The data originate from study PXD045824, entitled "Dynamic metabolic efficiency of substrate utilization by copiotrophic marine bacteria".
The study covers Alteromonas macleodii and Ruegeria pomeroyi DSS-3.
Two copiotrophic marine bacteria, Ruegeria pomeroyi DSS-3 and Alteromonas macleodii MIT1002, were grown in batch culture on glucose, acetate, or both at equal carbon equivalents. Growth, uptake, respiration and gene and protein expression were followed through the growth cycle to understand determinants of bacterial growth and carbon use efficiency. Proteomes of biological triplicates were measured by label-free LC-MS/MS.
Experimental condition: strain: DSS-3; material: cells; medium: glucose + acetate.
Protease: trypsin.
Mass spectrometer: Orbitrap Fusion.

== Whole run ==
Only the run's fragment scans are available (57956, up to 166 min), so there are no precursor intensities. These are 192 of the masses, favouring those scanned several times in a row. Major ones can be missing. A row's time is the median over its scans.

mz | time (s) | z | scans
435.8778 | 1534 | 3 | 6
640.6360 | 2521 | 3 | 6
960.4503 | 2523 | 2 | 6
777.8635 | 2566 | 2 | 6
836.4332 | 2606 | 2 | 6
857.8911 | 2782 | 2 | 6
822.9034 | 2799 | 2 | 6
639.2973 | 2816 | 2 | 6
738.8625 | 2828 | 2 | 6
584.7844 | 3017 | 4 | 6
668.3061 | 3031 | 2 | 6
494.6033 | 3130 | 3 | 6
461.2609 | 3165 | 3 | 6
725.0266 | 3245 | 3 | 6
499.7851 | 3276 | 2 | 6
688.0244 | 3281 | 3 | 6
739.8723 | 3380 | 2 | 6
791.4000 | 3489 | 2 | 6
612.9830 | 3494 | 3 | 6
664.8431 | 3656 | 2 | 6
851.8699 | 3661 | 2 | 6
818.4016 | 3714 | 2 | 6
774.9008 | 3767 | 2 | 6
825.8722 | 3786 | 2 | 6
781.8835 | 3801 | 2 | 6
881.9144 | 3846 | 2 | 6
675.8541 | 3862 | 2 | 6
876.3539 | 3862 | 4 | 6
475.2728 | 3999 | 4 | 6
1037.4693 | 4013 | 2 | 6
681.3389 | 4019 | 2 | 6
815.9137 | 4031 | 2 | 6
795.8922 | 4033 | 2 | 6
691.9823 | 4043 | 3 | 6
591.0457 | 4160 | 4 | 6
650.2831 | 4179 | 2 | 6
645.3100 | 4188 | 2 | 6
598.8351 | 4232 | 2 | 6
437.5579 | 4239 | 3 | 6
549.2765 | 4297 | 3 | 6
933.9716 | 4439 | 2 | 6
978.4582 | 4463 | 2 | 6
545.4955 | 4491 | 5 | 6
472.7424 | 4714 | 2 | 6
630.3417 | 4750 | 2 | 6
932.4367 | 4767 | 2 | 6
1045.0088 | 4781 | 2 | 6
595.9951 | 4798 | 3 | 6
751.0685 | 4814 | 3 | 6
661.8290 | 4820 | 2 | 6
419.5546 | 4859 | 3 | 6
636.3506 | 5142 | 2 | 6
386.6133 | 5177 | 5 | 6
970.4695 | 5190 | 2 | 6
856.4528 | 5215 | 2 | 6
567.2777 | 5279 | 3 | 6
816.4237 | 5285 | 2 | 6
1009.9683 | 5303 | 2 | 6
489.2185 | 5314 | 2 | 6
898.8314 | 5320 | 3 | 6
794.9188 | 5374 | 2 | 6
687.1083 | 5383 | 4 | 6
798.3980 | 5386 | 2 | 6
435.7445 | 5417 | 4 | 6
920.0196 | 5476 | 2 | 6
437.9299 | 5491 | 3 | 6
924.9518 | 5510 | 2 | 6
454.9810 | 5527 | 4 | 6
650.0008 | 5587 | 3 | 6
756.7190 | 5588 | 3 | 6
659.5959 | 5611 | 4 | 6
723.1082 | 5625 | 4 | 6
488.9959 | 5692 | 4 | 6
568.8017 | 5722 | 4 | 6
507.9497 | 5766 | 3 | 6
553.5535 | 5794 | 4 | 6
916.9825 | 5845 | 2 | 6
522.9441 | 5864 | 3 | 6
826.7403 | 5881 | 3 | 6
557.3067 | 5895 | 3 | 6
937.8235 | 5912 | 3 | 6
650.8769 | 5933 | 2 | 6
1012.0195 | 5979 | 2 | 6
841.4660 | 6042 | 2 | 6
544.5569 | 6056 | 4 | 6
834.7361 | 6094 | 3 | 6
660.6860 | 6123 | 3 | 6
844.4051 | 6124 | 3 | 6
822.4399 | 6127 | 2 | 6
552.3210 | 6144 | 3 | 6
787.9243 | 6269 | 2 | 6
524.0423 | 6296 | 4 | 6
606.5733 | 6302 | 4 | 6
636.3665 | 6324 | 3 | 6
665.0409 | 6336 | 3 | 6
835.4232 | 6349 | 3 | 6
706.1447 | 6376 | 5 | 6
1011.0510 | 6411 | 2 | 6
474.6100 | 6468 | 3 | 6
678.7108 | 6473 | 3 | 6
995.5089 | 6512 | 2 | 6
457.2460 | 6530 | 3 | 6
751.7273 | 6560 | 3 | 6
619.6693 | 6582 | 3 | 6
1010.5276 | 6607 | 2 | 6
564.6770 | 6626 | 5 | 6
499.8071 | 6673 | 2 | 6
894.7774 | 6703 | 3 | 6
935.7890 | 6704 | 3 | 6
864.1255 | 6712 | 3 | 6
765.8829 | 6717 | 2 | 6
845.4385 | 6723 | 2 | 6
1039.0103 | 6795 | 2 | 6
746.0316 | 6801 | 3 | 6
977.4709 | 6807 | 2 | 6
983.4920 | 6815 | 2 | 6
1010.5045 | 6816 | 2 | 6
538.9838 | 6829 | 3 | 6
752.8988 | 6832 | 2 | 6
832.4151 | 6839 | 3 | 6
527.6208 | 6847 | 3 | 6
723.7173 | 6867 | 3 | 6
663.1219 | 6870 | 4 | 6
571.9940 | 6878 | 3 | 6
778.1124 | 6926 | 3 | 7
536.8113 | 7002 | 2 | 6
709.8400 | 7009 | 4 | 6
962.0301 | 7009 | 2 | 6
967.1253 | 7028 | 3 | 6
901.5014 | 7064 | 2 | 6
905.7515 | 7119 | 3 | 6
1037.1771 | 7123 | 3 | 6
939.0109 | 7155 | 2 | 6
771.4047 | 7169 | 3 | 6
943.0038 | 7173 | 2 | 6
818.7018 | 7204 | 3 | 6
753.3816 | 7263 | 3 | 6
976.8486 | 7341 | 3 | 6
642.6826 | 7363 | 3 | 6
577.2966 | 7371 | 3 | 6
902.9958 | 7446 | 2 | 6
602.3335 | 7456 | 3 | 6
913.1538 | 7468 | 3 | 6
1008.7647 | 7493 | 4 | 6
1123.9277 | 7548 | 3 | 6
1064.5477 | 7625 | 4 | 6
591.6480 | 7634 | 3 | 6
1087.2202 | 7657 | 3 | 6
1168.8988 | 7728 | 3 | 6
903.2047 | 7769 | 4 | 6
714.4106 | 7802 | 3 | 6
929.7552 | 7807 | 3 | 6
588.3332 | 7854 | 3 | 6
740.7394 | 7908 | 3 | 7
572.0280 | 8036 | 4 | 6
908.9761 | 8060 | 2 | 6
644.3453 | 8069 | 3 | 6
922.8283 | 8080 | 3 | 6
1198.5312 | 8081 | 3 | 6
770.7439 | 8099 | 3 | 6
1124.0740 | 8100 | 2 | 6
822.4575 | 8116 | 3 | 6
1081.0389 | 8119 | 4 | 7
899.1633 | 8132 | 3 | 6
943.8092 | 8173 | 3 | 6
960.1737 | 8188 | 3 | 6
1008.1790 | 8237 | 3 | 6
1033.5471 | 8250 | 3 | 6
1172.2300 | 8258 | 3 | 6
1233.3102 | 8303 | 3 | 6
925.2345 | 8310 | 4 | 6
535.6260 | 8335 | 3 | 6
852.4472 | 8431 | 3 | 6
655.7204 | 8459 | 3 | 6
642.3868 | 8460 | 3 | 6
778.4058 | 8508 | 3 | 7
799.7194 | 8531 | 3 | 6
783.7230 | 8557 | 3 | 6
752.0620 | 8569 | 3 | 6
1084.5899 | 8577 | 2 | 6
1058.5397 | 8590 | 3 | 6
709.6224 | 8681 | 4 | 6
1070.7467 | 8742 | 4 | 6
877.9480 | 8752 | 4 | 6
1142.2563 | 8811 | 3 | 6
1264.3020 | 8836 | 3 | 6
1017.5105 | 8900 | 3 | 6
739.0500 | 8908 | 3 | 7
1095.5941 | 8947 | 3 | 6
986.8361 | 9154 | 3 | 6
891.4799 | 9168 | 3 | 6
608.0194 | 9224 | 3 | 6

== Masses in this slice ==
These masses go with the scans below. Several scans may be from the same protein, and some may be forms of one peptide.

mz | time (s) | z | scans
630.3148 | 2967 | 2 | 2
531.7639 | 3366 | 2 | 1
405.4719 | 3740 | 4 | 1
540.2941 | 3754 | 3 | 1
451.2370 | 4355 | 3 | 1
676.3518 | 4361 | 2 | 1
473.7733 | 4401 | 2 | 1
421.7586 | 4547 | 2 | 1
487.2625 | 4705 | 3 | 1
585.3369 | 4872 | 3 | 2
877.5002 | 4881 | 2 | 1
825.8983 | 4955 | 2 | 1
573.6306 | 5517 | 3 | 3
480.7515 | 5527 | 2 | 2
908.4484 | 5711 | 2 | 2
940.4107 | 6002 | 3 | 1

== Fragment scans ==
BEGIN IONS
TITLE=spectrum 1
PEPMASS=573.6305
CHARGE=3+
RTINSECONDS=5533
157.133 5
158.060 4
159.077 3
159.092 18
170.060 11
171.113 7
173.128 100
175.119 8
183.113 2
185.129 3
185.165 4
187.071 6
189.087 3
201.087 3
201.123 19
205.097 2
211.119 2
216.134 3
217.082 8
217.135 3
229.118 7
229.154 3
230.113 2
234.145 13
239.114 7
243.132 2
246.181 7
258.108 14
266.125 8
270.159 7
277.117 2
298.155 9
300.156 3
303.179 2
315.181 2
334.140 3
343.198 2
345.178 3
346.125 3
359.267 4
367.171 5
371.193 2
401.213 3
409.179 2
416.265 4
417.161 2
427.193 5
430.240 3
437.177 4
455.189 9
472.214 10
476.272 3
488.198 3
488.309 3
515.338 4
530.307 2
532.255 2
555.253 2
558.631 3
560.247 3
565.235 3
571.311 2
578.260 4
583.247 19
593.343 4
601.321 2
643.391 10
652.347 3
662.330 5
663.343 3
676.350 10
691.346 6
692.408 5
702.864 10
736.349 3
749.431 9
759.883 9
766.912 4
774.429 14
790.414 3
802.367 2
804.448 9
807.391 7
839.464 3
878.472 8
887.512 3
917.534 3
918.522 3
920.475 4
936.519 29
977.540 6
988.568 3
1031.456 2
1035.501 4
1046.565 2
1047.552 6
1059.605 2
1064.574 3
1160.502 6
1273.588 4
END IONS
Ranking: {"SISETHQPFGFELVK": "99%"}
Source protein: Phosphoadenosine phosphosulfate reductase (SPO2652, Q5LQ44)
Assignments:
m/z 246.181: y2
m/z 359.267: y3
m/z 488.309: y4
m/z 839.464: y7
m/z 936.519: y8
m/z 1064.574: y9
m/z 601.321: y10^2
m/z 759.883: y13^2
m/z 201.123: b2
m/z 229.154: y2-NH3
m/z 1046.565: y9-H2O
m/z 1047.552: y9-NH3
m/z 183.113: b2-H2O
m/z 173.128: a2
m/z 334.140: internal GFE
m/z 367.171: internal THQ
m/z 455.189: internal SETH
m/z 578.260: internal PFGFE
m/z 691.346: internal PFGFEL
Another precursor seems to contribute: WKTDEAAIKAELESK (3+), giving y2 234.145, b2 315.181, y4 476.272, y6 676.350, b7 802.367, y7 804.448, y8 917.534, y9 988.568, y10 1059.605

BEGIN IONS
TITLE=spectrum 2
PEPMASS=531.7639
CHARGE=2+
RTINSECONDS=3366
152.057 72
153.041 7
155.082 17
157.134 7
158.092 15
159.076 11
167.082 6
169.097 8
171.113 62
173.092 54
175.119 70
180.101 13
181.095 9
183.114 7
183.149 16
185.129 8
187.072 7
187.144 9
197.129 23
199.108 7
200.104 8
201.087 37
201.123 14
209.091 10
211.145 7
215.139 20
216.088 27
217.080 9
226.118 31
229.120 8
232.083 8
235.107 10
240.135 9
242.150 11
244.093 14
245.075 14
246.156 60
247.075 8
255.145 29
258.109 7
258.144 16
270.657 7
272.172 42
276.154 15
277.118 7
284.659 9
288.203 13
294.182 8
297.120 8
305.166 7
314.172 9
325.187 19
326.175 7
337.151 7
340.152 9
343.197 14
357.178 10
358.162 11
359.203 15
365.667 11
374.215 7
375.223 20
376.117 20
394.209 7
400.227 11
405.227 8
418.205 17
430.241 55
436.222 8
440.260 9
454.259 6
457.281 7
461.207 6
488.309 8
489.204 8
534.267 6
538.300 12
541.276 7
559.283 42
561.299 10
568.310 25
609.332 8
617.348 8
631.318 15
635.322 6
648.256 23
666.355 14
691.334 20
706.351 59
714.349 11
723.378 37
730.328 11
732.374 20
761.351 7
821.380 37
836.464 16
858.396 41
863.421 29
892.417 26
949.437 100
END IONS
Ranking: {"IGADFEASPR": "99%"}
Source protein: Aminopyrimidine aminohydrolase (SPO0051, Q5LWK6)
Assignments:
m/z 175.119: y1
m/z 272.172: y2
m/z 359.203: y3
m/z 430.241: y4
m/z 559.283: y5
m/z 706.351: y6
m/z 821.380: y7
m/z 892.417: y8
m/z 949.437: y9
m/z 171.113: b2
m/z 242.150: b3
m/z 357.178: b4
m/z 158.092: y1-NH3
m/z 255.145: y2-NH3
m/z 541.276: y5-H2O
m/z 244.093: internal GAD
Another precursor seems to contribute: AEMDEIVEK (2+), giving b2 201.087, y2 276.154, y3 375.223, y4 488.309, y5 617.348, y6 732.374, y7 863.421

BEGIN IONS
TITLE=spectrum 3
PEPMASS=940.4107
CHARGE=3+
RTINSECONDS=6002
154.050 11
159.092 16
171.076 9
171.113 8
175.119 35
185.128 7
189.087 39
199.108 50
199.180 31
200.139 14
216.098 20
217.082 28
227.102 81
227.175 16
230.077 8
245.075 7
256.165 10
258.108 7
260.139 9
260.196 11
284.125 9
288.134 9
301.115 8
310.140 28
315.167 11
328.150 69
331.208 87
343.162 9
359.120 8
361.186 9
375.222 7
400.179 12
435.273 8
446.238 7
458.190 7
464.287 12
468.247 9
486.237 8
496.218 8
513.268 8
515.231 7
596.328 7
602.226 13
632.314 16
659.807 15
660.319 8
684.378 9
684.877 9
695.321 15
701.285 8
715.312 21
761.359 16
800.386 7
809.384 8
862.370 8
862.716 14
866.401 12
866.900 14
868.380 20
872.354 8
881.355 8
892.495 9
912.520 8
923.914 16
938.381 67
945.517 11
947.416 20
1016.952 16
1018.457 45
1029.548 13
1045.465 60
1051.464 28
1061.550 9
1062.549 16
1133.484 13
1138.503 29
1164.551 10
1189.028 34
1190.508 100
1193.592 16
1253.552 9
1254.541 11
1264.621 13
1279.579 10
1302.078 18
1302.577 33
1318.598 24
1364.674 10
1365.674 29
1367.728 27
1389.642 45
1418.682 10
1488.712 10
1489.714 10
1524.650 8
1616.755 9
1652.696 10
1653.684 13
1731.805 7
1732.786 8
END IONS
Ranking: {"SEPETWGWDDQVAKGDAGEEWDGVR": "99%"}
Source protein: EVE domain-containing protein (SPO3857, Q5LLR4)
Assignments:
m/z 175.119: y1
m/z 331.208: y3
m/z 446.238: y4
m/z 632.314: y5
m/z 761.359: y6
m/z 947.416: y8
m/z 1018.457: y9
m/z 1133.484: y10
m/z 1190.508: y11
m/z 1318.598: y12
m/z 659.807: y12^2
m/z 1389.642: y13
m/z 695.321: y13^2
m/z 1488.712: y14
m/z 1616.755: y15
m/z 1731.805: y16
m/z 866.401: y16^2
m/z 923.914: y17^2
m/z 1016.952: y18^2
m/z 1045.465: y19^2
m/z 1138.503: y20^2
m/z 1189.028: y21^2
m/z 1253.552: y22^2
m/z 1302.078: y23^2
m/z 868.380: y23^3
m/z 217.082: b2
m/z 189.087: a2
m/z 199.108: internal EP-CO
m/z 200.139: internal AK
m/z 227.102: internal EP
m/z 258.108: internal AGE
m/z 260.139: internal TW-CO
m/z 288.134: internal TW
m/z 301.115: internal GDAG
m/z 310.140: internal PET-H2O
m/z 328.150: internal PET
m/z 343.162: internal DQV
m/z 359.120: internal DDQ
m/z 458.190: internal DDQV
m/z 159.092: W immonium
m/z 866.900: y16^2 iso1
m/z 1302.577: y23^2 iso1
m/z 1489.714: y14 iso1
Another precursor seems to contribute: VADNITAMSDGNLTVDLK (2+), giving b2 171.113, y2 260.196, y3 375.222, b4 400.179, b5 513.268, y10 1061.550, y13 1364.674

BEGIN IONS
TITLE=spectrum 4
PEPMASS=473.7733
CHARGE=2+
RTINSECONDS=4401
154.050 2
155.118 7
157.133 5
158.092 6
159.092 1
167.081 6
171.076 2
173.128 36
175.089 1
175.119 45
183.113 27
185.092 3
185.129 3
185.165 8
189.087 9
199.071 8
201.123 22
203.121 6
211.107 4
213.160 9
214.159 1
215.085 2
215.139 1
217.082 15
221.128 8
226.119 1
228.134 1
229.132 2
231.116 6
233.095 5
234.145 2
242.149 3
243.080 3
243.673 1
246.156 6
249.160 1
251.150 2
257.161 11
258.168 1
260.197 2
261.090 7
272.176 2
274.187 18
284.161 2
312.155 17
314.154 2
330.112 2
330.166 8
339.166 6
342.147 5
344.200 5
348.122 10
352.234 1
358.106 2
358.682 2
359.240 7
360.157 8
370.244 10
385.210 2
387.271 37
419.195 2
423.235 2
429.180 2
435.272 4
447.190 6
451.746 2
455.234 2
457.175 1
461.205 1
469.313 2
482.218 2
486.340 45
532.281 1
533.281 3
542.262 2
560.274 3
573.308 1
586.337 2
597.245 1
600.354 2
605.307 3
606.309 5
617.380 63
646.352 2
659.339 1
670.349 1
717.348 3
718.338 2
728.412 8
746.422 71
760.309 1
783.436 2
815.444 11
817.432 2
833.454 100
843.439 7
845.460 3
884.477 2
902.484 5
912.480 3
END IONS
Ranking: {"LSEMVLVR": "99%"}
Source protein: EVE domain-containing protein (SPO3857, Q5LLR4)
Assignments:
m/z 175.119: y1
m/z 274.187: y2
m/z 387.271: y3
m/z 486.340: y4
m/z 243.673: y4^2
m/z 617.380: y5
m/z 746.422: y6
m/z 833.454: y7
m/z 201.123: b2
m/z 330.166: b3
m/z 461.205: b4
m/z 560.274: b5
m/z 158.092: y1-NH3
m/z 257.161: y2-NH3
m/z 370.244: y3-NH3
m/z 469.313: y4-NH3
m/z 600.354: y5-NH3
m/z 728.412: y6-H2O
m/z 815.444: y7-H2O
m/z 183.113: b2-H2O
m/z 312.155: b3-H2O
m/z 542.262: b5-H2O
m/z 173.128: a2
m/z 532.281: a5
m/z 185.165: internal VL-CO
m/z 189.087: internal SE-CO
m/z 199.071: internal SE-H2O
m/z 203.121: internal MV-CO
m/z 213.160: internal VL
m/z 217.082: internal SE
m/z 231.116: internal MV
m/z 233.095: internal EM-CO
m/z 243.080: internal EM-H2O
m/z 261.090: internal EM
m/z 330.112: internal SEM-H2O
m/z 342.147: internal EMV-H2O
m/z 344.200: internal MVL
m/z 348.122: internal SEM
m/z 360.157: internal EMV
m/z 447.190: internal SEMV

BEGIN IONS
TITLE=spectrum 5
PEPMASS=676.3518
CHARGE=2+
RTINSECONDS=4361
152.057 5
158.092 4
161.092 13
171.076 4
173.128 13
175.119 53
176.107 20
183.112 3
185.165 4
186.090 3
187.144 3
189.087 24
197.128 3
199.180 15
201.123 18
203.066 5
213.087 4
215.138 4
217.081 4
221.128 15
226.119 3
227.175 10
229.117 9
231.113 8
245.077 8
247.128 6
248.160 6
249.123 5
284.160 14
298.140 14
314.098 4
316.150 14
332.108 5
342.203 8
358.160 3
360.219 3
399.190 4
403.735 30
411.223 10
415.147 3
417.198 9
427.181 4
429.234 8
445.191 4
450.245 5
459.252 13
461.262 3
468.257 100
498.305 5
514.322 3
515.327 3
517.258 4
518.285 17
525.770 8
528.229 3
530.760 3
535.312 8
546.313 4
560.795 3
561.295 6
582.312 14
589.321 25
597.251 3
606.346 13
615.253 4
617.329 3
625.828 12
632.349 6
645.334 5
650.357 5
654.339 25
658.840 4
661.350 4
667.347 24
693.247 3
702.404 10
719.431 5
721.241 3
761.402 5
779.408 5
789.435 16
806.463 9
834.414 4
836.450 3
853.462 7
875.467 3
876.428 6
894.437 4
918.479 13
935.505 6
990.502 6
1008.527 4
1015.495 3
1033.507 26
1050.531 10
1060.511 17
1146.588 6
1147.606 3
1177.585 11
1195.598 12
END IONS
Ranking: {"TSIDESIAGFRR": "99%"}
Source protein: Phosphoadenosine phosphosulfate reductase (SPO2652, Q5LQ44)
Assignments:
m/z 175.119: y1
m/z 535.312: y4
m/z 606.346: y5
m/z 719.431: y6
m/z 360.219: y6^2
m/z 806.463: y7
m/z 403.735: y7^2
m/z 935.505: y8
m/z 468.257: y8^2
m/z 1050.531: y9
m/z 525.770: y9^2
m/z 582.312: y10^2
m/z 625.828: y11^2
m/z 189.087: b2
m/z 417.198: b4
m/z 1177.585: b11
m/z 158.092: y1-NH3
m/z 461.262: y3-NH3
m/z 518.285: y4-NH3
m/z 589.321: y5-NH3
m/z 702.404: y6-NH3
m/z 789.435: y7-NH3
m/z 918.479: y8-NH3
m/z 459.252: y8-H2O^2
m/z 1033.507: y9-NH3
m/z 517.258: y9-NH3^2
m/z 1146.588: y10-NH3
m/z 171.076: b2-H2O
m/z 284.160: b3-H2O
m/z 399.190: b4-H2O
m/z 528.229: b5-H2O
m/z 161.092: a2
m/z 667.347: precursor-H2O^2
m/z 173.128: internal SI-CO
m/z 183.112: internal SI-H2O
m/z 201.123: internal SI
m/z 217.081: internal ES
m/z 229.117: internal ID
m/z 245.077: internal DE
m/z 298.140: internal SID-H2O
m/z 314.098: internal DES-H2O
m/z 316.150: internal SID
m/z 332.108: internal DES
m/z 358.160: internal IDE
m/z 445.191: internal SIDE

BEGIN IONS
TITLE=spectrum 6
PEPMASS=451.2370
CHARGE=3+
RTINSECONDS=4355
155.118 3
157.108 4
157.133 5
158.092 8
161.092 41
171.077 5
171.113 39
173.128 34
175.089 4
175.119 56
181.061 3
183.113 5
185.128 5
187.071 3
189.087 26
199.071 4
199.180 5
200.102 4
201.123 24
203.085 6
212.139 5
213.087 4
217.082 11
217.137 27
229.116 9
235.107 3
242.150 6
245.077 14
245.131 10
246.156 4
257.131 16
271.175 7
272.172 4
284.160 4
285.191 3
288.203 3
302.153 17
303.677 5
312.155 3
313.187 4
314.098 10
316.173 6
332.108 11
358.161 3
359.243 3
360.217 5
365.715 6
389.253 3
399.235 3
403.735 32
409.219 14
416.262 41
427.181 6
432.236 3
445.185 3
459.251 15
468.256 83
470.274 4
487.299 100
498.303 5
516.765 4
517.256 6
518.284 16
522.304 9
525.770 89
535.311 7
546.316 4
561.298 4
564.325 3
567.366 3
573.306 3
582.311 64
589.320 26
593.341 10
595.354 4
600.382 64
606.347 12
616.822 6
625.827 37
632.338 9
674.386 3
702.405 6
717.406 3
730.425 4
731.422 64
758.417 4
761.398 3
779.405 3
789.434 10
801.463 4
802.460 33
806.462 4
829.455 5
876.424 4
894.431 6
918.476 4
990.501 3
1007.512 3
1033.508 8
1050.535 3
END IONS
Same neutral mass as scan 5, in a different charge state and at about the same time. Shared peaks include scan 5's y6^2, y7, y7^2, y8^2, y9, y9^2, y10^2 and y11^2.
Ranking: {"TSIDESIAGFRR": "99%"}
Source protein: Phosphoadenosine phosphosulfate reductase (SPO2652, Q5LQ44)
Assignments:
m/z 175.119: y1
m/z 535.311: y4
m/z 606.347: y5
m/z 303.677: y5^2
m/z 360.217: y6^2
m/z 806.462: y7
m/z 403.735: y7^2
m/z 468.256: y8^2
m/z 1050.535: y9
m/z 525.770: y9^2
m/z 582.311: y10^2
m/z 625.827: y11^2
m/z 189.087: b2
m/z 157.108: y1-H2O
m/z 158.092: y1-NH3
m/z 518.284: y4-NH3
m/z 589.320: y5-NH3
m/z 702.405: y6-NH3
m/z 789.434: y7-NH3
m/z 918.476: y8-NH3
m/z 459.251: y8-H2O^2
m/z 1033.508: y9-NH3
m/z 516.765: y9-H2O^2
m/z 517.256: y9-NH3^2
m/z 573.306: y10-H2O^2
m/z 616.822: y11-H2O^2
m/z 171.077: b2-H2O
m/z 284.160: b3-H2O
m/z 161.092: a2
m/z 157.133: internal IA-CO
m/z 173.128: internal SI-CO
m/z 183.113: internal SI-H2O
m/z 185.128: internal IA
m/z 199.071: internal ES-H2O
m/z 201.123: internal SI
m/z 217.082: internal ES
m/z 229.116: internal ID
m/z 242.150: internal IAG
m/z 245.077: internal DE
m/z 314.098: internal DES-H2O
m/z 332.108: internal DES
m/z 358.161: internal IDE
m/z 432.236: internal AGFR
Another precursor seems to contribute: VAMLAGALR (2+), giving b2 171.113, y2 288.203, b3 302.153, y4 416.262, y5 487.299, y6 600.382, y7 731.422, y8 802.460

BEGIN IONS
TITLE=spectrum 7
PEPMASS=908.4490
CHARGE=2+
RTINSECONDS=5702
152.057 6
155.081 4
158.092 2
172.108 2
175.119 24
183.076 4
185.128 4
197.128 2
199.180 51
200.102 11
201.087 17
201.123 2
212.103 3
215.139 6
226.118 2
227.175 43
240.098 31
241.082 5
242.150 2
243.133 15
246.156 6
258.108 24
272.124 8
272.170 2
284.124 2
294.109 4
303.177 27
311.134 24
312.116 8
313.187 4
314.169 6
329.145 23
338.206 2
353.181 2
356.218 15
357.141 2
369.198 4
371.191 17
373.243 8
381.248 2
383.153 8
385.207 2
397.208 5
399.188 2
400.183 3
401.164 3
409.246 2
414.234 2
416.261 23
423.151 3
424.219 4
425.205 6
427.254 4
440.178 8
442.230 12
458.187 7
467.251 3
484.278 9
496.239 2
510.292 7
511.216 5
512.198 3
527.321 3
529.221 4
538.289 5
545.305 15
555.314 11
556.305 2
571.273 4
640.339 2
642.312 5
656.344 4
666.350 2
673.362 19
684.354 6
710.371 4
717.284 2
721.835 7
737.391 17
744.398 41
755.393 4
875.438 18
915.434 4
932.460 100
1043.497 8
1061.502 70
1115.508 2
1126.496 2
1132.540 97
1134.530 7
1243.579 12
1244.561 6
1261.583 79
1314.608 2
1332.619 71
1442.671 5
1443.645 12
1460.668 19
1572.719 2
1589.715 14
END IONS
Ranking: {"LLEQAEAEGMAQELGAR": "99%"}
Source protein: Phosphoadenosine phosphosulfate reductase (SPO2652, Q5LQ44)
Assignments:
m/z 175.119: y1
m/z 246.156: y2
m/z 303.177: y3
m/z 416.261: y4
m/z 545.305: y5
m/z 673.362: y6
m/z 744.398: y7
m/z 875.438: y8
m/z 932.460: y9
m/z 1061.502: y10
m/z 1132.540: y11
m/z 1261.583: y12
m/z 1332.619: y13
m/z 1460.668: y14
m/z 1589.715: y15
m/z 227.175: b2
m/z 356.218: b3
m/z 484.278: b4
m/z 555.314: b5
m/z 684.354: b6
m/z 755.393: b7
m/z 158.092: y1-NH3
m/z 915.434: y9-NH3
m/z 1043.497: y10-H2O
m/z 1115.508: y11-NH3
m/z 1243.579: y12-H2O
m/z 1244.561: y12-NH3
m/z 1314.608: y13-H2O
m/z 1442.671: y14-H2O
m/z 1443.645: y14-NH3
m/z 721.835: y14-H2O^2
m/z 338.206: b3-H2O
m/z 467.251: b4-NH3
m/z 538.289: b5-NH3
m/z 666.350: b6-H2O
m/z 199.180: a2
m/z 527.321: a5
m/z 172.108: internal QA-CO
m/z 183.076: internal AE-H2O
m/z 200.102: internal QA
m/z 201.087: internal AE
m/z 215.139: internal LE-CO
m/z 240.098: internal EQ-H2O
m/z 242.150: internal LGA
m/z 243.133: internal LE
m/z 258.108: internal EQ
m/z 272.124: internal AEA
m/z 311.134: internal EQA-H2O
m/z 329.145: internal EQA
m/z 353.181: internal LEQ-H2O
m/z 371.191: internal LEQ
m/z 400.183: internal QAEA
m/z 401.164: internal AEAE
m/z 442.230: internal LEQA
m/z 458.187: internal EQAE

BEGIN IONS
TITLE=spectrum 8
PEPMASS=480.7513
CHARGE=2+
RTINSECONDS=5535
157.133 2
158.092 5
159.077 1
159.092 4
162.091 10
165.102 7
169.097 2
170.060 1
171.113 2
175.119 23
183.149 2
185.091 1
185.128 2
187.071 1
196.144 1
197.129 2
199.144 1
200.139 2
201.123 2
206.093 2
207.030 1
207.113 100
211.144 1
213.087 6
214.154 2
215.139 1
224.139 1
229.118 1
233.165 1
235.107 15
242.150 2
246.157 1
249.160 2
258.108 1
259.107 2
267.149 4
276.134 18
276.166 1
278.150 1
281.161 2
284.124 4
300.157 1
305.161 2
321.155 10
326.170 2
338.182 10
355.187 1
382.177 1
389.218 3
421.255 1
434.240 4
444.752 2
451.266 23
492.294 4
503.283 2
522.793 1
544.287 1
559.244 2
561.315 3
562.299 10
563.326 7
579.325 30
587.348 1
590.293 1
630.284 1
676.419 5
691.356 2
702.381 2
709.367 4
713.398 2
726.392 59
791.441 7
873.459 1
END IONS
Ranking: {"SFFQIYR": "99%"}
Source protein: Phosphoadenosine phosphosulfate reductase (SPO2652, Q5LQ44)
Assignments:
m/z 175.119: y1
m/z 338.182: y2
m/z 451.266: y3
m/z 579.325: y4
m/z 726.392: y5
m/z 873.459: y6
m/z 235.107: b2
m/z 382.177: b3
m/z 158.092: y1-NH3
m/z 321.155: y2-NH3
m/z 434.240: y3-NH3
m/z 561.315: y4-H2O
m/z 562.299: y4-NH3
m/z 709.367: y5-NH3
m/z 355.187: y5-NH3^2
m/z 207.113: a2
m/z 214.154: internal QI-CO
m/z 242.150: internal QI
m/z 276.134: internal FQ
m/z 389.218: internal FQI
Another precursor seems to contribute: APDLAAVFR (2+), giving b2 169.097, b3 284.124, y3 421.255, y4 492.294, y5 563.326, y7 791.441

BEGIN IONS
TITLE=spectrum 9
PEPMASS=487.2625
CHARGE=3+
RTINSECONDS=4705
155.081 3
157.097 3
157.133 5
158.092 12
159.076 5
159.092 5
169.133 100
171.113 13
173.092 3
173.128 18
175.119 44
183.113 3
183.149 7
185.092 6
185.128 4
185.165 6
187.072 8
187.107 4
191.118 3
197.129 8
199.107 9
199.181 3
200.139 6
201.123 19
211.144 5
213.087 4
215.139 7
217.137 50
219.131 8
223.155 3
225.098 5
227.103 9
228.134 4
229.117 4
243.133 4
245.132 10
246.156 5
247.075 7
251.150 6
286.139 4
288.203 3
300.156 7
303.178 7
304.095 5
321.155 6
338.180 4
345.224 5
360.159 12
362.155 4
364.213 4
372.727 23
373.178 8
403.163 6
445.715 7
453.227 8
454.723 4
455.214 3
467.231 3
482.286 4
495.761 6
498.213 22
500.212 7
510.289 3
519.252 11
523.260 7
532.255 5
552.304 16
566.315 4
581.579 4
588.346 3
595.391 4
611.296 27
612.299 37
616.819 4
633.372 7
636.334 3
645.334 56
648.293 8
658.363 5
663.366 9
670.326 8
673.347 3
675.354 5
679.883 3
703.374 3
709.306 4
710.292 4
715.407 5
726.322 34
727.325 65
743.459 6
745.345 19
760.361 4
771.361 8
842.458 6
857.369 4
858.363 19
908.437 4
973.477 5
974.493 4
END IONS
Ranking: {"AVGELMDQALTRR": "99%"}
Source protein: Aminopyrimidine aminohydrolase (SPO0051, Q5LWK6)
Assignments:
m/z 175.119: y1
m/z 372.727: y6^2
m/z 495.761: y8^2
m/z 552.304: y9^2
m/z 616.819: y10^2
m/z 645.334: y11^2
m/z 171.113: b2
m/z 228.134: b3
m/z 158.092: y1-NH3
m/z 364.213: y6-NH3^2
m/z 636.334: y11-H2O^2
m/z 200.139: a3

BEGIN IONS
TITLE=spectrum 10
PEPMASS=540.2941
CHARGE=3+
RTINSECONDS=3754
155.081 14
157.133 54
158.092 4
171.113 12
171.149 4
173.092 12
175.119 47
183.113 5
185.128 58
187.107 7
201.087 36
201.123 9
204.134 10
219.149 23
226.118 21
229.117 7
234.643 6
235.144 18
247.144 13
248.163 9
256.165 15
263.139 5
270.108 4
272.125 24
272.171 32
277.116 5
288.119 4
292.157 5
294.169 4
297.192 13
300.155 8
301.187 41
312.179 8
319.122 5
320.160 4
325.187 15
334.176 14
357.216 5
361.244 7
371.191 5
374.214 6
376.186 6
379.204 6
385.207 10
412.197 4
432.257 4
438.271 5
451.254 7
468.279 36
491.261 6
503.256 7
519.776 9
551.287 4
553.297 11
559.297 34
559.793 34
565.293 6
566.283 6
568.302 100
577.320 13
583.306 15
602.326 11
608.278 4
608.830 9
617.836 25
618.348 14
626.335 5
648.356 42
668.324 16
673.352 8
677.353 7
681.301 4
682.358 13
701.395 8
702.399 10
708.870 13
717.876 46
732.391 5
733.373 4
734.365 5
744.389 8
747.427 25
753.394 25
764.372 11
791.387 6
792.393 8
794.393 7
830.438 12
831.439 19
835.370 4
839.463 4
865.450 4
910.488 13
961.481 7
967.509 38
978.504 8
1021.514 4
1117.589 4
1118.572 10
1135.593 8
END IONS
Ranking: {"LAAEVPGAVLDDHRR": "99%"}
Source protein: Cell division permease protein FtsX, putative (SPO0338, Q5LXD3)
Assignments:
m/z 175.119: y1
m/z 468.279: y3
m/z 234.643: y3^2
m/z 583.306: y4
m/z 292.157: y4^2
m/z 910.488: y7
m/z 491.261: y8^2
m/z 519.776: y9^2
m/z 1135.593: y10
m/z 568.302: y10^2
m/z 617.836: y11^2
m/z 682.358: y12^2
m/z 717.876: y13^2
m/z 753.394: y14^2
m/z 185.128: b2
m/z 256.165: b3
m/z 385.207: b4
m/z 158.092: y1-NH3
m/z 451.254: y3-NH3
m/z 565.293: y4-H2O
m/z 566.283: y4-NH3
m/z 681.301: y5-NH3
m/z 794.393: y6-NH3
m/z 1021.514: y9-NH3
m/z 1117.589: y10-H2O
m/z 1118.572: y10-NH3
m/z 559.297: y10-H2O^2
m/z 559.793: y10-NH3^2
m/z 608.830: y11-H2O^2
m/z 673.352: y12-H2O^2
m/z 708.870: y13-H2O^2
m/z 744.389: y14-H2O^2
m/z 157.133: a2
m/z 357.216: a4
m/z 155.081: internal PG
m/z 171.113: internal AV
m/z 173.092: internal AE-CO
m/z 201.087: internal AE
m/z 201.123: internal EV-CO
m/z 226.118: internal PGA
m/z 229.117: internal EV
m/z 272.125: internal AAE
m/z 294.169: internal HR
m/z 300.155: internal AEV
m/z 325.187: internal VPGA
m/z 371.191: internal AAEV
m/z 438.271: internal PGAVL
m/z 553.297: internal PGAVLD
Another precursor seems to contribute: VFEVVEAQR (2+), giving b2 247.144, y3 374.214, b3 376.186, y4 503.256, y5 602.326, y6 701.395, y7 830.438

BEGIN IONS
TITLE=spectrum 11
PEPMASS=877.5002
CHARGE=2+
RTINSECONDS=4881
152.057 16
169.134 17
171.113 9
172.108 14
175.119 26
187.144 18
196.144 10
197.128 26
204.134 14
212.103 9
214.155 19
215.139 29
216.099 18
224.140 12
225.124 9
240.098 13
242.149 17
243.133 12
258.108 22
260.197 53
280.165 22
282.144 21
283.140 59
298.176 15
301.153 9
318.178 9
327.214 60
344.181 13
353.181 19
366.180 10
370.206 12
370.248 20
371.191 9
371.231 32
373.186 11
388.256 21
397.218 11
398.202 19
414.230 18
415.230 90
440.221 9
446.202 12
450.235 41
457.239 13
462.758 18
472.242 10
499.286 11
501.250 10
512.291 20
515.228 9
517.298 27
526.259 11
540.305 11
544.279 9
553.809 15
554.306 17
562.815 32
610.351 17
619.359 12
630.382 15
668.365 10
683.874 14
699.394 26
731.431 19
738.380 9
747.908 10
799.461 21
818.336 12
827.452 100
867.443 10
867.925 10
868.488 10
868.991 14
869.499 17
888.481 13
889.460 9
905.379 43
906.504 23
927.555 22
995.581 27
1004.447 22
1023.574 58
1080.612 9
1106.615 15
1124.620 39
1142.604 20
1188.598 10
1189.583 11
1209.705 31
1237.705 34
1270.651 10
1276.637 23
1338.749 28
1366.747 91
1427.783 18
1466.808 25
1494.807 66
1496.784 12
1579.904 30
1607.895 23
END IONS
Ranking: {"AVRPFQQPVTLEQIK": "99%"}
Source protein: EVE domain-containing protein (SPO3857, Q5LLR4)
Assignments:
m/z 260.197: y2
m/z 388.256: y3
m/z 517.298: y4
m/z 630.382: y5
m/z 731.431: y6
m/z 927.555: y8
m/z 1427.783: y12
m/z 171.113: b2
m/z 327.214: b3
m/z 699.394: b6
m/z 827.452: b7
m/z 414.230: b7^2
m/z 462.758: b8^2
m/z 1023.574: b9
m/z 512.291: b9^2
m/z 1124.620: b10
m/z 562.815: b10^2
m/z 1237.705: b11
m/z 619.359: b11^2
m/z 1366.747: b12
m/z 683.874: b12^2
m/z 1494.807: b13
m/z 747.908: b13^2
m/z 1607.895: b14
m/z 370.248: y3-H2O
m/z 371.231: y3-NH3
m/z 499.286: y4-H2O
m/z 554.306: b5-NH3
m/z 1106.615: b10-H2O
m/z 553.809: b10-H2O^2
m/z 610.351: b11-H2O^2
m/z 799.461: a7
m/z 995.581: a9
m/z 1209.705: a11
m/z 1338.749: a12
m/z 1466.808: a13
m/z 1579.904: a14
m/z 868.488: precursor-H2O^2
m/z 868.991: precursor-NH3^2
m/z 169.134: internal PV-CO
m/z 187.144: internal TL-CO
m/z 197.128: internal PV
m/z 214.155: internal QI-CO
m/z 215.139: internal TL
m/z 225.124: internal LE-H2O
m/z 240.098: internal EQ-H2O
m/z 242.149: internal QI
m/z 243.133: internal LE
m/z 258.108: internal EQ
m/z 280.165: internal PVT-H2O
m/z 298.176: internal PVT
m/z 344.181: internal TLE
m/z 353.181: internal LEQ-H2O
m/z 371.191: internal LEQ
m/z 373.186: internal PFQ
m/z 472.242: internal TLEQ
m/z 501.250: internal PFQQ
m/z 540.305: internal PVTLE
m/z 668.365: internal PVTLEQ
m/z 869.499: precursor-NH3^2 iso1

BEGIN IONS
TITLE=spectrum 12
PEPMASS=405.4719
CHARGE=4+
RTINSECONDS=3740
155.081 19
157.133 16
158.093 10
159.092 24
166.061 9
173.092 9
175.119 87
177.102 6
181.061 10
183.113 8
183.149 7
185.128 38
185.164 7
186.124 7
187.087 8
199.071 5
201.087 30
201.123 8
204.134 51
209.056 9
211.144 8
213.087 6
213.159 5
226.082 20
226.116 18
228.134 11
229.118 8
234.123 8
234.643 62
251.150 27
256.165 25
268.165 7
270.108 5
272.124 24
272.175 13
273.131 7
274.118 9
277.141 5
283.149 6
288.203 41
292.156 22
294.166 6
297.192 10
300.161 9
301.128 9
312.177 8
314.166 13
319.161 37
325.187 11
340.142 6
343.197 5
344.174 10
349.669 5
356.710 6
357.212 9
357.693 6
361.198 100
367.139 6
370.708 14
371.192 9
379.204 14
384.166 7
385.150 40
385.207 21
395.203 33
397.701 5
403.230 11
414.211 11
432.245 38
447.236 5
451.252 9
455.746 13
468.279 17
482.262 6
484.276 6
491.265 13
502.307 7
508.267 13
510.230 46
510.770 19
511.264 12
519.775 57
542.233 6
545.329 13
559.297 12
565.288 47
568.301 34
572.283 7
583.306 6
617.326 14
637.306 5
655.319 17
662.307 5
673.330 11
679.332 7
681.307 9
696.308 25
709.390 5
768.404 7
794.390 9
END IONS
Same neutral mass as scan 10, in a different charge state and at about the same time. Shared peaks include scan 10's y1, y3, y3^2, y4, y4^2, y8^2, y9^2 and y10^2.
Ranking: {"LAAEVPGAVLDDHRR": "99%"}
Source protein: Cell division permease protein FtsX, putative (SPO0338, Q5LXD3)
Assignments:
m/z 175.119: y1
m/z 468.279: y3
m/z 234.643: y3^2
m/z 583.306: y4
m/z 292.156: y4^2
m/z 349.669: y5^2
m/z 455.746: y7^2
m/z 491.265: y8^2
m/z 519.775: y9^2
m/z 568.301: y10^2
m/z 379.204: y10^3
m/z 185.128: b2
m/z 256.165: b3
m/z 385.207: b4
m/z 484.276: b5
m/z 709.390: b8
m/z 158.093: y1-NH3
m/z 451.252: y3-NH3
m/z 283.149: y4-H2O^2
m/z 681.307: y5-NH3
m/z 794.390: y6-NH3
m/z 397.701: y6-NH3^2
m/z 447.236: y7-NH3^2
m/z 510.770: y9-H2O^2
m/z 511.264: y9-NH3^2
m/z 559.297: y10-H2O^2
m/z 157.133: a2
m/z 357.212: a4
m/z 226.116: internal PGA
m/z 228.134: internal GAV
m/z 272.124: internal AAE
m/z 325.187: internal VPGA
m/z 371.192: internal AAEV

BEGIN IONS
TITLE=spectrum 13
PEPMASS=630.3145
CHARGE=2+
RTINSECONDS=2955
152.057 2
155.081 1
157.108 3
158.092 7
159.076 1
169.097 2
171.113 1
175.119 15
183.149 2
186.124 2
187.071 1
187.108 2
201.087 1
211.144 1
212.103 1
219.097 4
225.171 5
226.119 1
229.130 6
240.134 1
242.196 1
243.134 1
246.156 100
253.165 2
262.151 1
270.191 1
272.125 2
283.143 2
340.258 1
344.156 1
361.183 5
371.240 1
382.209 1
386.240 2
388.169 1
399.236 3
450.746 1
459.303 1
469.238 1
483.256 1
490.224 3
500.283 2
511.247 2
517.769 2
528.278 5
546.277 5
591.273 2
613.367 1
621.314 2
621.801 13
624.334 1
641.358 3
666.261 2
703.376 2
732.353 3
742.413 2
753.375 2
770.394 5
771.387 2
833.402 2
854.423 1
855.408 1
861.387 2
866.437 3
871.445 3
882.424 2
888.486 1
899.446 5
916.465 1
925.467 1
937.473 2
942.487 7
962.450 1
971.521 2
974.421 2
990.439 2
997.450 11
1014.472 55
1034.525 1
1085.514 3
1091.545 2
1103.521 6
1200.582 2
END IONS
Ranking: {"RLEELEEDAR": "99%"}
Source protein: Phosphoadenosine phosphosulfate reductase (SPO2652, Q5LQ44)
Assignments:
m/z 175.119: y1
m/z 246.156: y2
m/z 361.183: y3
m/z 490.224: y4
m/z 732.353: y6
m/z 861.387: y7
m/z 990.439: y8
m/z 1103.521: y9
m/z 270.191: b2
m/z 399.236: b3
m/z 528.278: b4
m/z 641.358: b5
m/z 770.394: b6
m/z 899.446: b7
m/z 1014.472: b8
m/z 1085.514: b9
m/z 157.108: y1-H2O
m/z 158.092: y1-NH3
m/z 229.130: y2-NH3
m/z 344.156: y3-NH3
m/z 253.165: b2-NH3
m/z 382.209: b3-NH3
m/z 511.247: b4-NH3
m/z 624.334: b5-NH3
m/z 753.375: b6-NH3
m/z 882.424: b7-NH3
m/z 997.450: b8-NH3
m/z 242.196: a2
m/z 371.240: a3
m/z 500.283: a4
m/z 613.367: a5
m/z 742.413: a6
m/z 621.314: precursor-H2O^2
m/z 621.801: precursor-NH3^2
m/z 159.076: internal DA-CO
m/z 187.071: internal DA
m/z 243.134: internal LE

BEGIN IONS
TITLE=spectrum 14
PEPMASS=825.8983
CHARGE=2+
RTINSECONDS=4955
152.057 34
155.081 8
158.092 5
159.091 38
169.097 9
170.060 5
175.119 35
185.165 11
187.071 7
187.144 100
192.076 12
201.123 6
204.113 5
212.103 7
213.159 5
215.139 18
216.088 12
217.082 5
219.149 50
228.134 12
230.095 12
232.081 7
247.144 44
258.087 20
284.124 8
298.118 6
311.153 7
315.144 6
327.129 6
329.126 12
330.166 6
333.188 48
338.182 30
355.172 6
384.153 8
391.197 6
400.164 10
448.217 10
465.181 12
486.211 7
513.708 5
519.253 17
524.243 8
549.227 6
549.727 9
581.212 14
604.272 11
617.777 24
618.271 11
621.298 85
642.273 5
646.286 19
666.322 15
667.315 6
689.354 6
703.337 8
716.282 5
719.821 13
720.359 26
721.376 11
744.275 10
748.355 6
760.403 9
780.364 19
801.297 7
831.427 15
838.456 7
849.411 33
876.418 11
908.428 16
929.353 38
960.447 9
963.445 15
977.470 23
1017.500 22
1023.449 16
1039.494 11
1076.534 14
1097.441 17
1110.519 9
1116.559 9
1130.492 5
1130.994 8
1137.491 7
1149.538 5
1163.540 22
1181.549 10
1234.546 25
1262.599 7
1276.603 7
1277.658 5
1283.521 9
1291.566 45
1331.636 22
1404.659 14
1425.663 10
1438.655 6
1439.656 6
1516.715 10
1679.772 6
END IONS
Ranking: {"FVIGPNDQNFADGTR": "99%"}
Source protein: Branched-chain amino acid ABC transporter, permease protein (SPO1936, Q5LS34)
Assignments:
m/z 175.119: y1
m/z 333.188: y3
m/z 448.217: y4
m/z 519.253: y5
m/z 666.322: y6
m/z 780.364: y7
m/z 908.428: y8
m/z 1023.449: y9
m/z 1137.491: y10
m/z 1234.546: y11
m/z 617.777: y11^2
m/z 1291.566: y12
m/z 646.286: y12^2
m/z 1404.659: y13
m/z 247.144: b2
m/z 158.092: y1-NH3
m/z 219.149: a2
m/z 327.129: internal PND
m/z 384.153: internal GPND
Another precursor seems to contribute: TIPC[+57.0215]GEHYGQPAWQEVPGEYR (3+), giving b2 215.139, y2 338.182, y4 524.243, y5 621.298, y7 849.411, y8 977.470, y11 1331.636, y13 1516.715

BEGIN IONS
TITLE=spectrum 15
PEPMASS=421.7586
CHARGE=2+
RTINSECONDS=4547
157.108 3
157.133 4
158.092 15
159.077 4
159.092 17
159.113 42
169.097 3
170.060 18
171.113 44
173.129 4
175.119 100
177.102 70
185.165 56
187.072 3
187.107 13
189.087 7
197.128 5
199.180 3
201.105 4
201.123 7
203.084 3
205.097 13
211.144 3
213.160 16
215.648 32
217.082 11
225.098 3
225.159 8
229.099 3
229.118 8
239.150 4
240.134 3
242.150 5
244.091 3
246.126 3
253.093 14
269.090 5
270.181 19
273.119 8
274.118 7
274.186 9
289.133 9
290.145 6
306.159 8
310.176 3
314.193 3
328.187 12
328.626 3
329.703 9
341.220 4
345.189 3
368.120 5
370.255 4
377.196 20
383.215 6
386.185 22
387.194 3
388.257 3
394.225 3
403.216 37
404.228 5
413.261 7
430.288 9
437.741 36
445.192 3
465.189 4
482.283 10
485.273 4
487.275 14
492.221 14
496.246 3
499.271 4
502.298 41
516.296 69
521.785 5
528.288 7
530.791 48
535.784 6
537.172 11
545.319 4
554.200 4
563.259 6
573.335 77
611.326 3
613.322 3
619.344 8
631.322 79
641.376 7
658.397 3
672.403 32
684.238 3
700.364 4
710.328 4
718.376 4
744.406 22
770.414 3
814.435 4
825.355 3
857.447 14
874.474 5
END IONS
Ranking: {"GLVAVLDR": "99%"}
Source protein: Phosphoadenosine phosphosulfate reductase (SPO2652, Q5LQ44)
Assignments:
m/z 175.119: y1
m/z 290.145: y2
m/z 502.298: y4
m/z 573.335: y5
m/z 672.403: y6
m/z 171.113: b2
m/z 270.181: b3
m/z 341.220: b4
m/z 157.108: y1-H2O
m/z 158.092: y1-NH3
m/z 273.119: y2-NH3
m/z 485.273: y4-NH3
m/z 328.187: internal VLD
Another precursor seems to contribute: GFSVSELDVRR (3+), giving b2 205.097, y3 430.288, y4 545.319, y5 658.397, y7 874.474

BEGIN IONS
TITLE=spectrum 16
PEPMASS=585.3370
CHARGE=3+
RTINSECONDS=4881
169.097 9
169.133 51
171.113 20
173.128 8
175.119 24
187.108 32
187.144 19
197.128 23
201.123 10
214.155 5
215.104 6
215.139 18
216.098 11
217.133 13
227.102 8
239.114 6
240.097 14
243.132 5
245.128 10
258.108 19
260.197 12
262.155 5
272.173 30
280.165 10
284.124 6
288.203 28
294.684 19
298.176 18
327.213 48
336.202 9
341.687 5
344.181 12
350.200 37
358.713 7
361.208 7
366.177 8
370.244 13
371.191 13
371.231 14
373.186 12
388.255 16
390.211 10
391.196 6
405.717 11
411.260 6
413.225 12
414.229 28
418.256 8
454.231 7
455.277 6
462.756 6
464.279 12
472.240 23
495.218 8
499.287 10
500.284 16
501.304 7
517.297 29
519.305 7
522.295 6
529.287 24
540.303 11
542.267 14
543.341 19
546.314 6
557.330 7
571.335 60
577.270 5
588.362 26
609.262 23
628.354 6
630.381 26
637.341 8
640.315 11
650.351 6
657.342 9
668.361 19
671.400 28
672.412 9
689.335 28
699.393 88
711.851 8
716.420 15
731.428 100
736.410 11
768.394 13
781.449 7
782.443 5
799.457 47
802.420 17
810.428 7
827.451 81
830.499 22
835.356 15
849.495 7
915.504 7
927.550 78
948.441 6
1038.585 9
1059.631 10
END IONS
Same neutral mass as scan 11, at another charge and at about the same time. The peaks in common include that scan's b7^2, b8^2, y2, y3, y4, y5, y6 and y8.
Ranking: {"AVRPFQQPVTLEQIK": "99%"}
Source protein: EVE domain-containing protein (SPO3857, Q5LLR4)
Assignments:
m/z 260.197: y2
m/z 388.255: y3
m/z 517.297: y4
m/z 630.381: y5
m/z 731.428: y6
m/z 830.499: y7
m/z 927.550: y8
m/z 464.279: y8^2
m/z 171.113: b2
m/z 327.213: b3
m/z 571.335: b5
m/z 699.393: b6
m/z 350.200: b6^2
m/z 827.451: b7
m/z 414.229: b7^2
m/z 462.756: b8^2
m/z 370.244: y3-H2O
m/z 371.231: y3-NH3
m/z 499.287: y4-H2O
m/z 455.277: y8-H2O^2
m/z 1038.585: y9-NH3
m/z 519.305: y9-H2O^2
m/z 341.687: b6-NH3^2
m/z 810.428: b7-NH3
m/z 405.717: b7-NH3^2
m/z 543.341: a5
m/z 671.400: a6
m/z 799.457: a7
m/z 169.133: internal PV-CO
m/z 173.128: internal VT-CO
m/z 187.144: internal TL-CO
m/z 197.128: internal PV
m/z 201.123: internal VT
m/z 215.139: internal TL
m/z 217.133: internal PF-CO
m/z 240.097: internal EQ-H2O
m/z 243.132: internal LE
m/z 245.128: internal PF
m/z 258.108: internal EQ
m/z 280.165: internal PVT-H2O
m/z 298.176: internal PVT
m/z 344.181: internal TLE
m/z 371.191: internal LEQ
m/z 373.186: internal PFQ
m/z 411.260: internal PVTL
m/z 529.287: internal RPFQ
m/z 540.303: internal PVTLE
m/z 668.361: internal PVTLEQ
Another precursor seems to contribute: DVTGVKNPEGPADPLIVHPDIR (4+), giving y1 175.119, b2 215.104, y2 288.203, b5 472.240, y4 500.284, y5 637.341, y6 736.410, y7 849.495, y9 1059.631

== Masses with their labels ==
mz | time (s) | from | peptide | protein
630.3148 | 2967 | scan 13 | RLEELEEDAR | Phosphoadenosine phosphosulfate reductase (Q5LQ44)
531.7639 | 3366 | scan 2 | IGADFEASPR | Aminopyrimidine aminohydrolase (Q5LWK6)
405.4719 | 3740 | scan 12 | LAAEVPGAVLDDHRR | Cell division permease protein FtsX, putative (Q5LXD3)
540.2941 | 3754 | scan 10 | LAAEVPGAVLDDHRR | Cell division permease protein FtsX, putative (Q5LXD3)
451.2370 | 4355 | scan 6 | TSIDESIAGFRR | Phosphoadenosine phosphosulfate reductase (Q5LQ44)
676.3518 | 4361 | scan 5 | TSIDESIAGFRR | Phosphoadenosine phosphosulfate reductase (Q5LQ44)
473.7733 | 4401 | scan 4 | LSEMVLVR | EVE domain-containing protein (Q5LLR4)
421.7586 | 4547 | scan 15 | GLVAVLDR | Phosphoadenosine phosphosulfate reductase (Q5LQ44)
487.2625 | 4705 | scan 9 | AVGELMDQALTRR | Aminopyrimidine aminohydrolase (Q5LWK6)
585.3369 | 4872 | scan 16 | AVRPFQQPVTLEQIK | EVE domain-containing protein (Q5LLR4)
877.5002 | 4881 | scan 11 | AVRPFQQPVTLEQIK | EVE domain-containing protein (Q5LLR4)
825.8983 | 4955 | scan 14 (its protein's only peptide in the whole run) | FVIGPNDQNFADGTR | Branched-chain amino acid ABC transporter, permease protein (Q5LS34) (rests on one peptide)
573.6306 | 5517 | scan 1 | SISETHQPFGFELVK | Phosphoadenosine phosphosulfate reductase (Q5LQ44)
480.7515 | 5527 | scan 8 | SFFQIYR | Phosphoadenosine phosphosulfate reductase (Q5LQ44)
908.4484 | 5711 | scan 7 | LLEQAEAEGMAQELGAR | Phosphoadenosine phosphosulfate reductase (Q5LQ44)
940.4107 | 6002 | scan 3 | SEPETWGWDDQVAKGDAGEEWDGVR | EVE domain-containing protein (Q5LLR4)

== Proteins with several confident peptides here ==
- Scans 1, 5, 6, 7, 8, 13 and 15: 6 peptides of Phosphoadenosine phosphosulfate reductase (SPO2652, Q5LQ44). These scans cover residues 6-17, 24-40, 64-78, 249-255, 266-273 and 299-308 of its 319 residues.
- Scans 2 and 9: 2 peptides of Aminopyrimidine aminohydrolase (SPO0051, Q5LWK6). These scans cover residues 167-189 of its 214 residues.
- Scans 3, 4, 11 and 16: 3 peptides of EVE domain-containing protein (SPO3857, Q5LLR4). These scans cover residues 8-32, 88-102 and 107-114 of its 140 residues.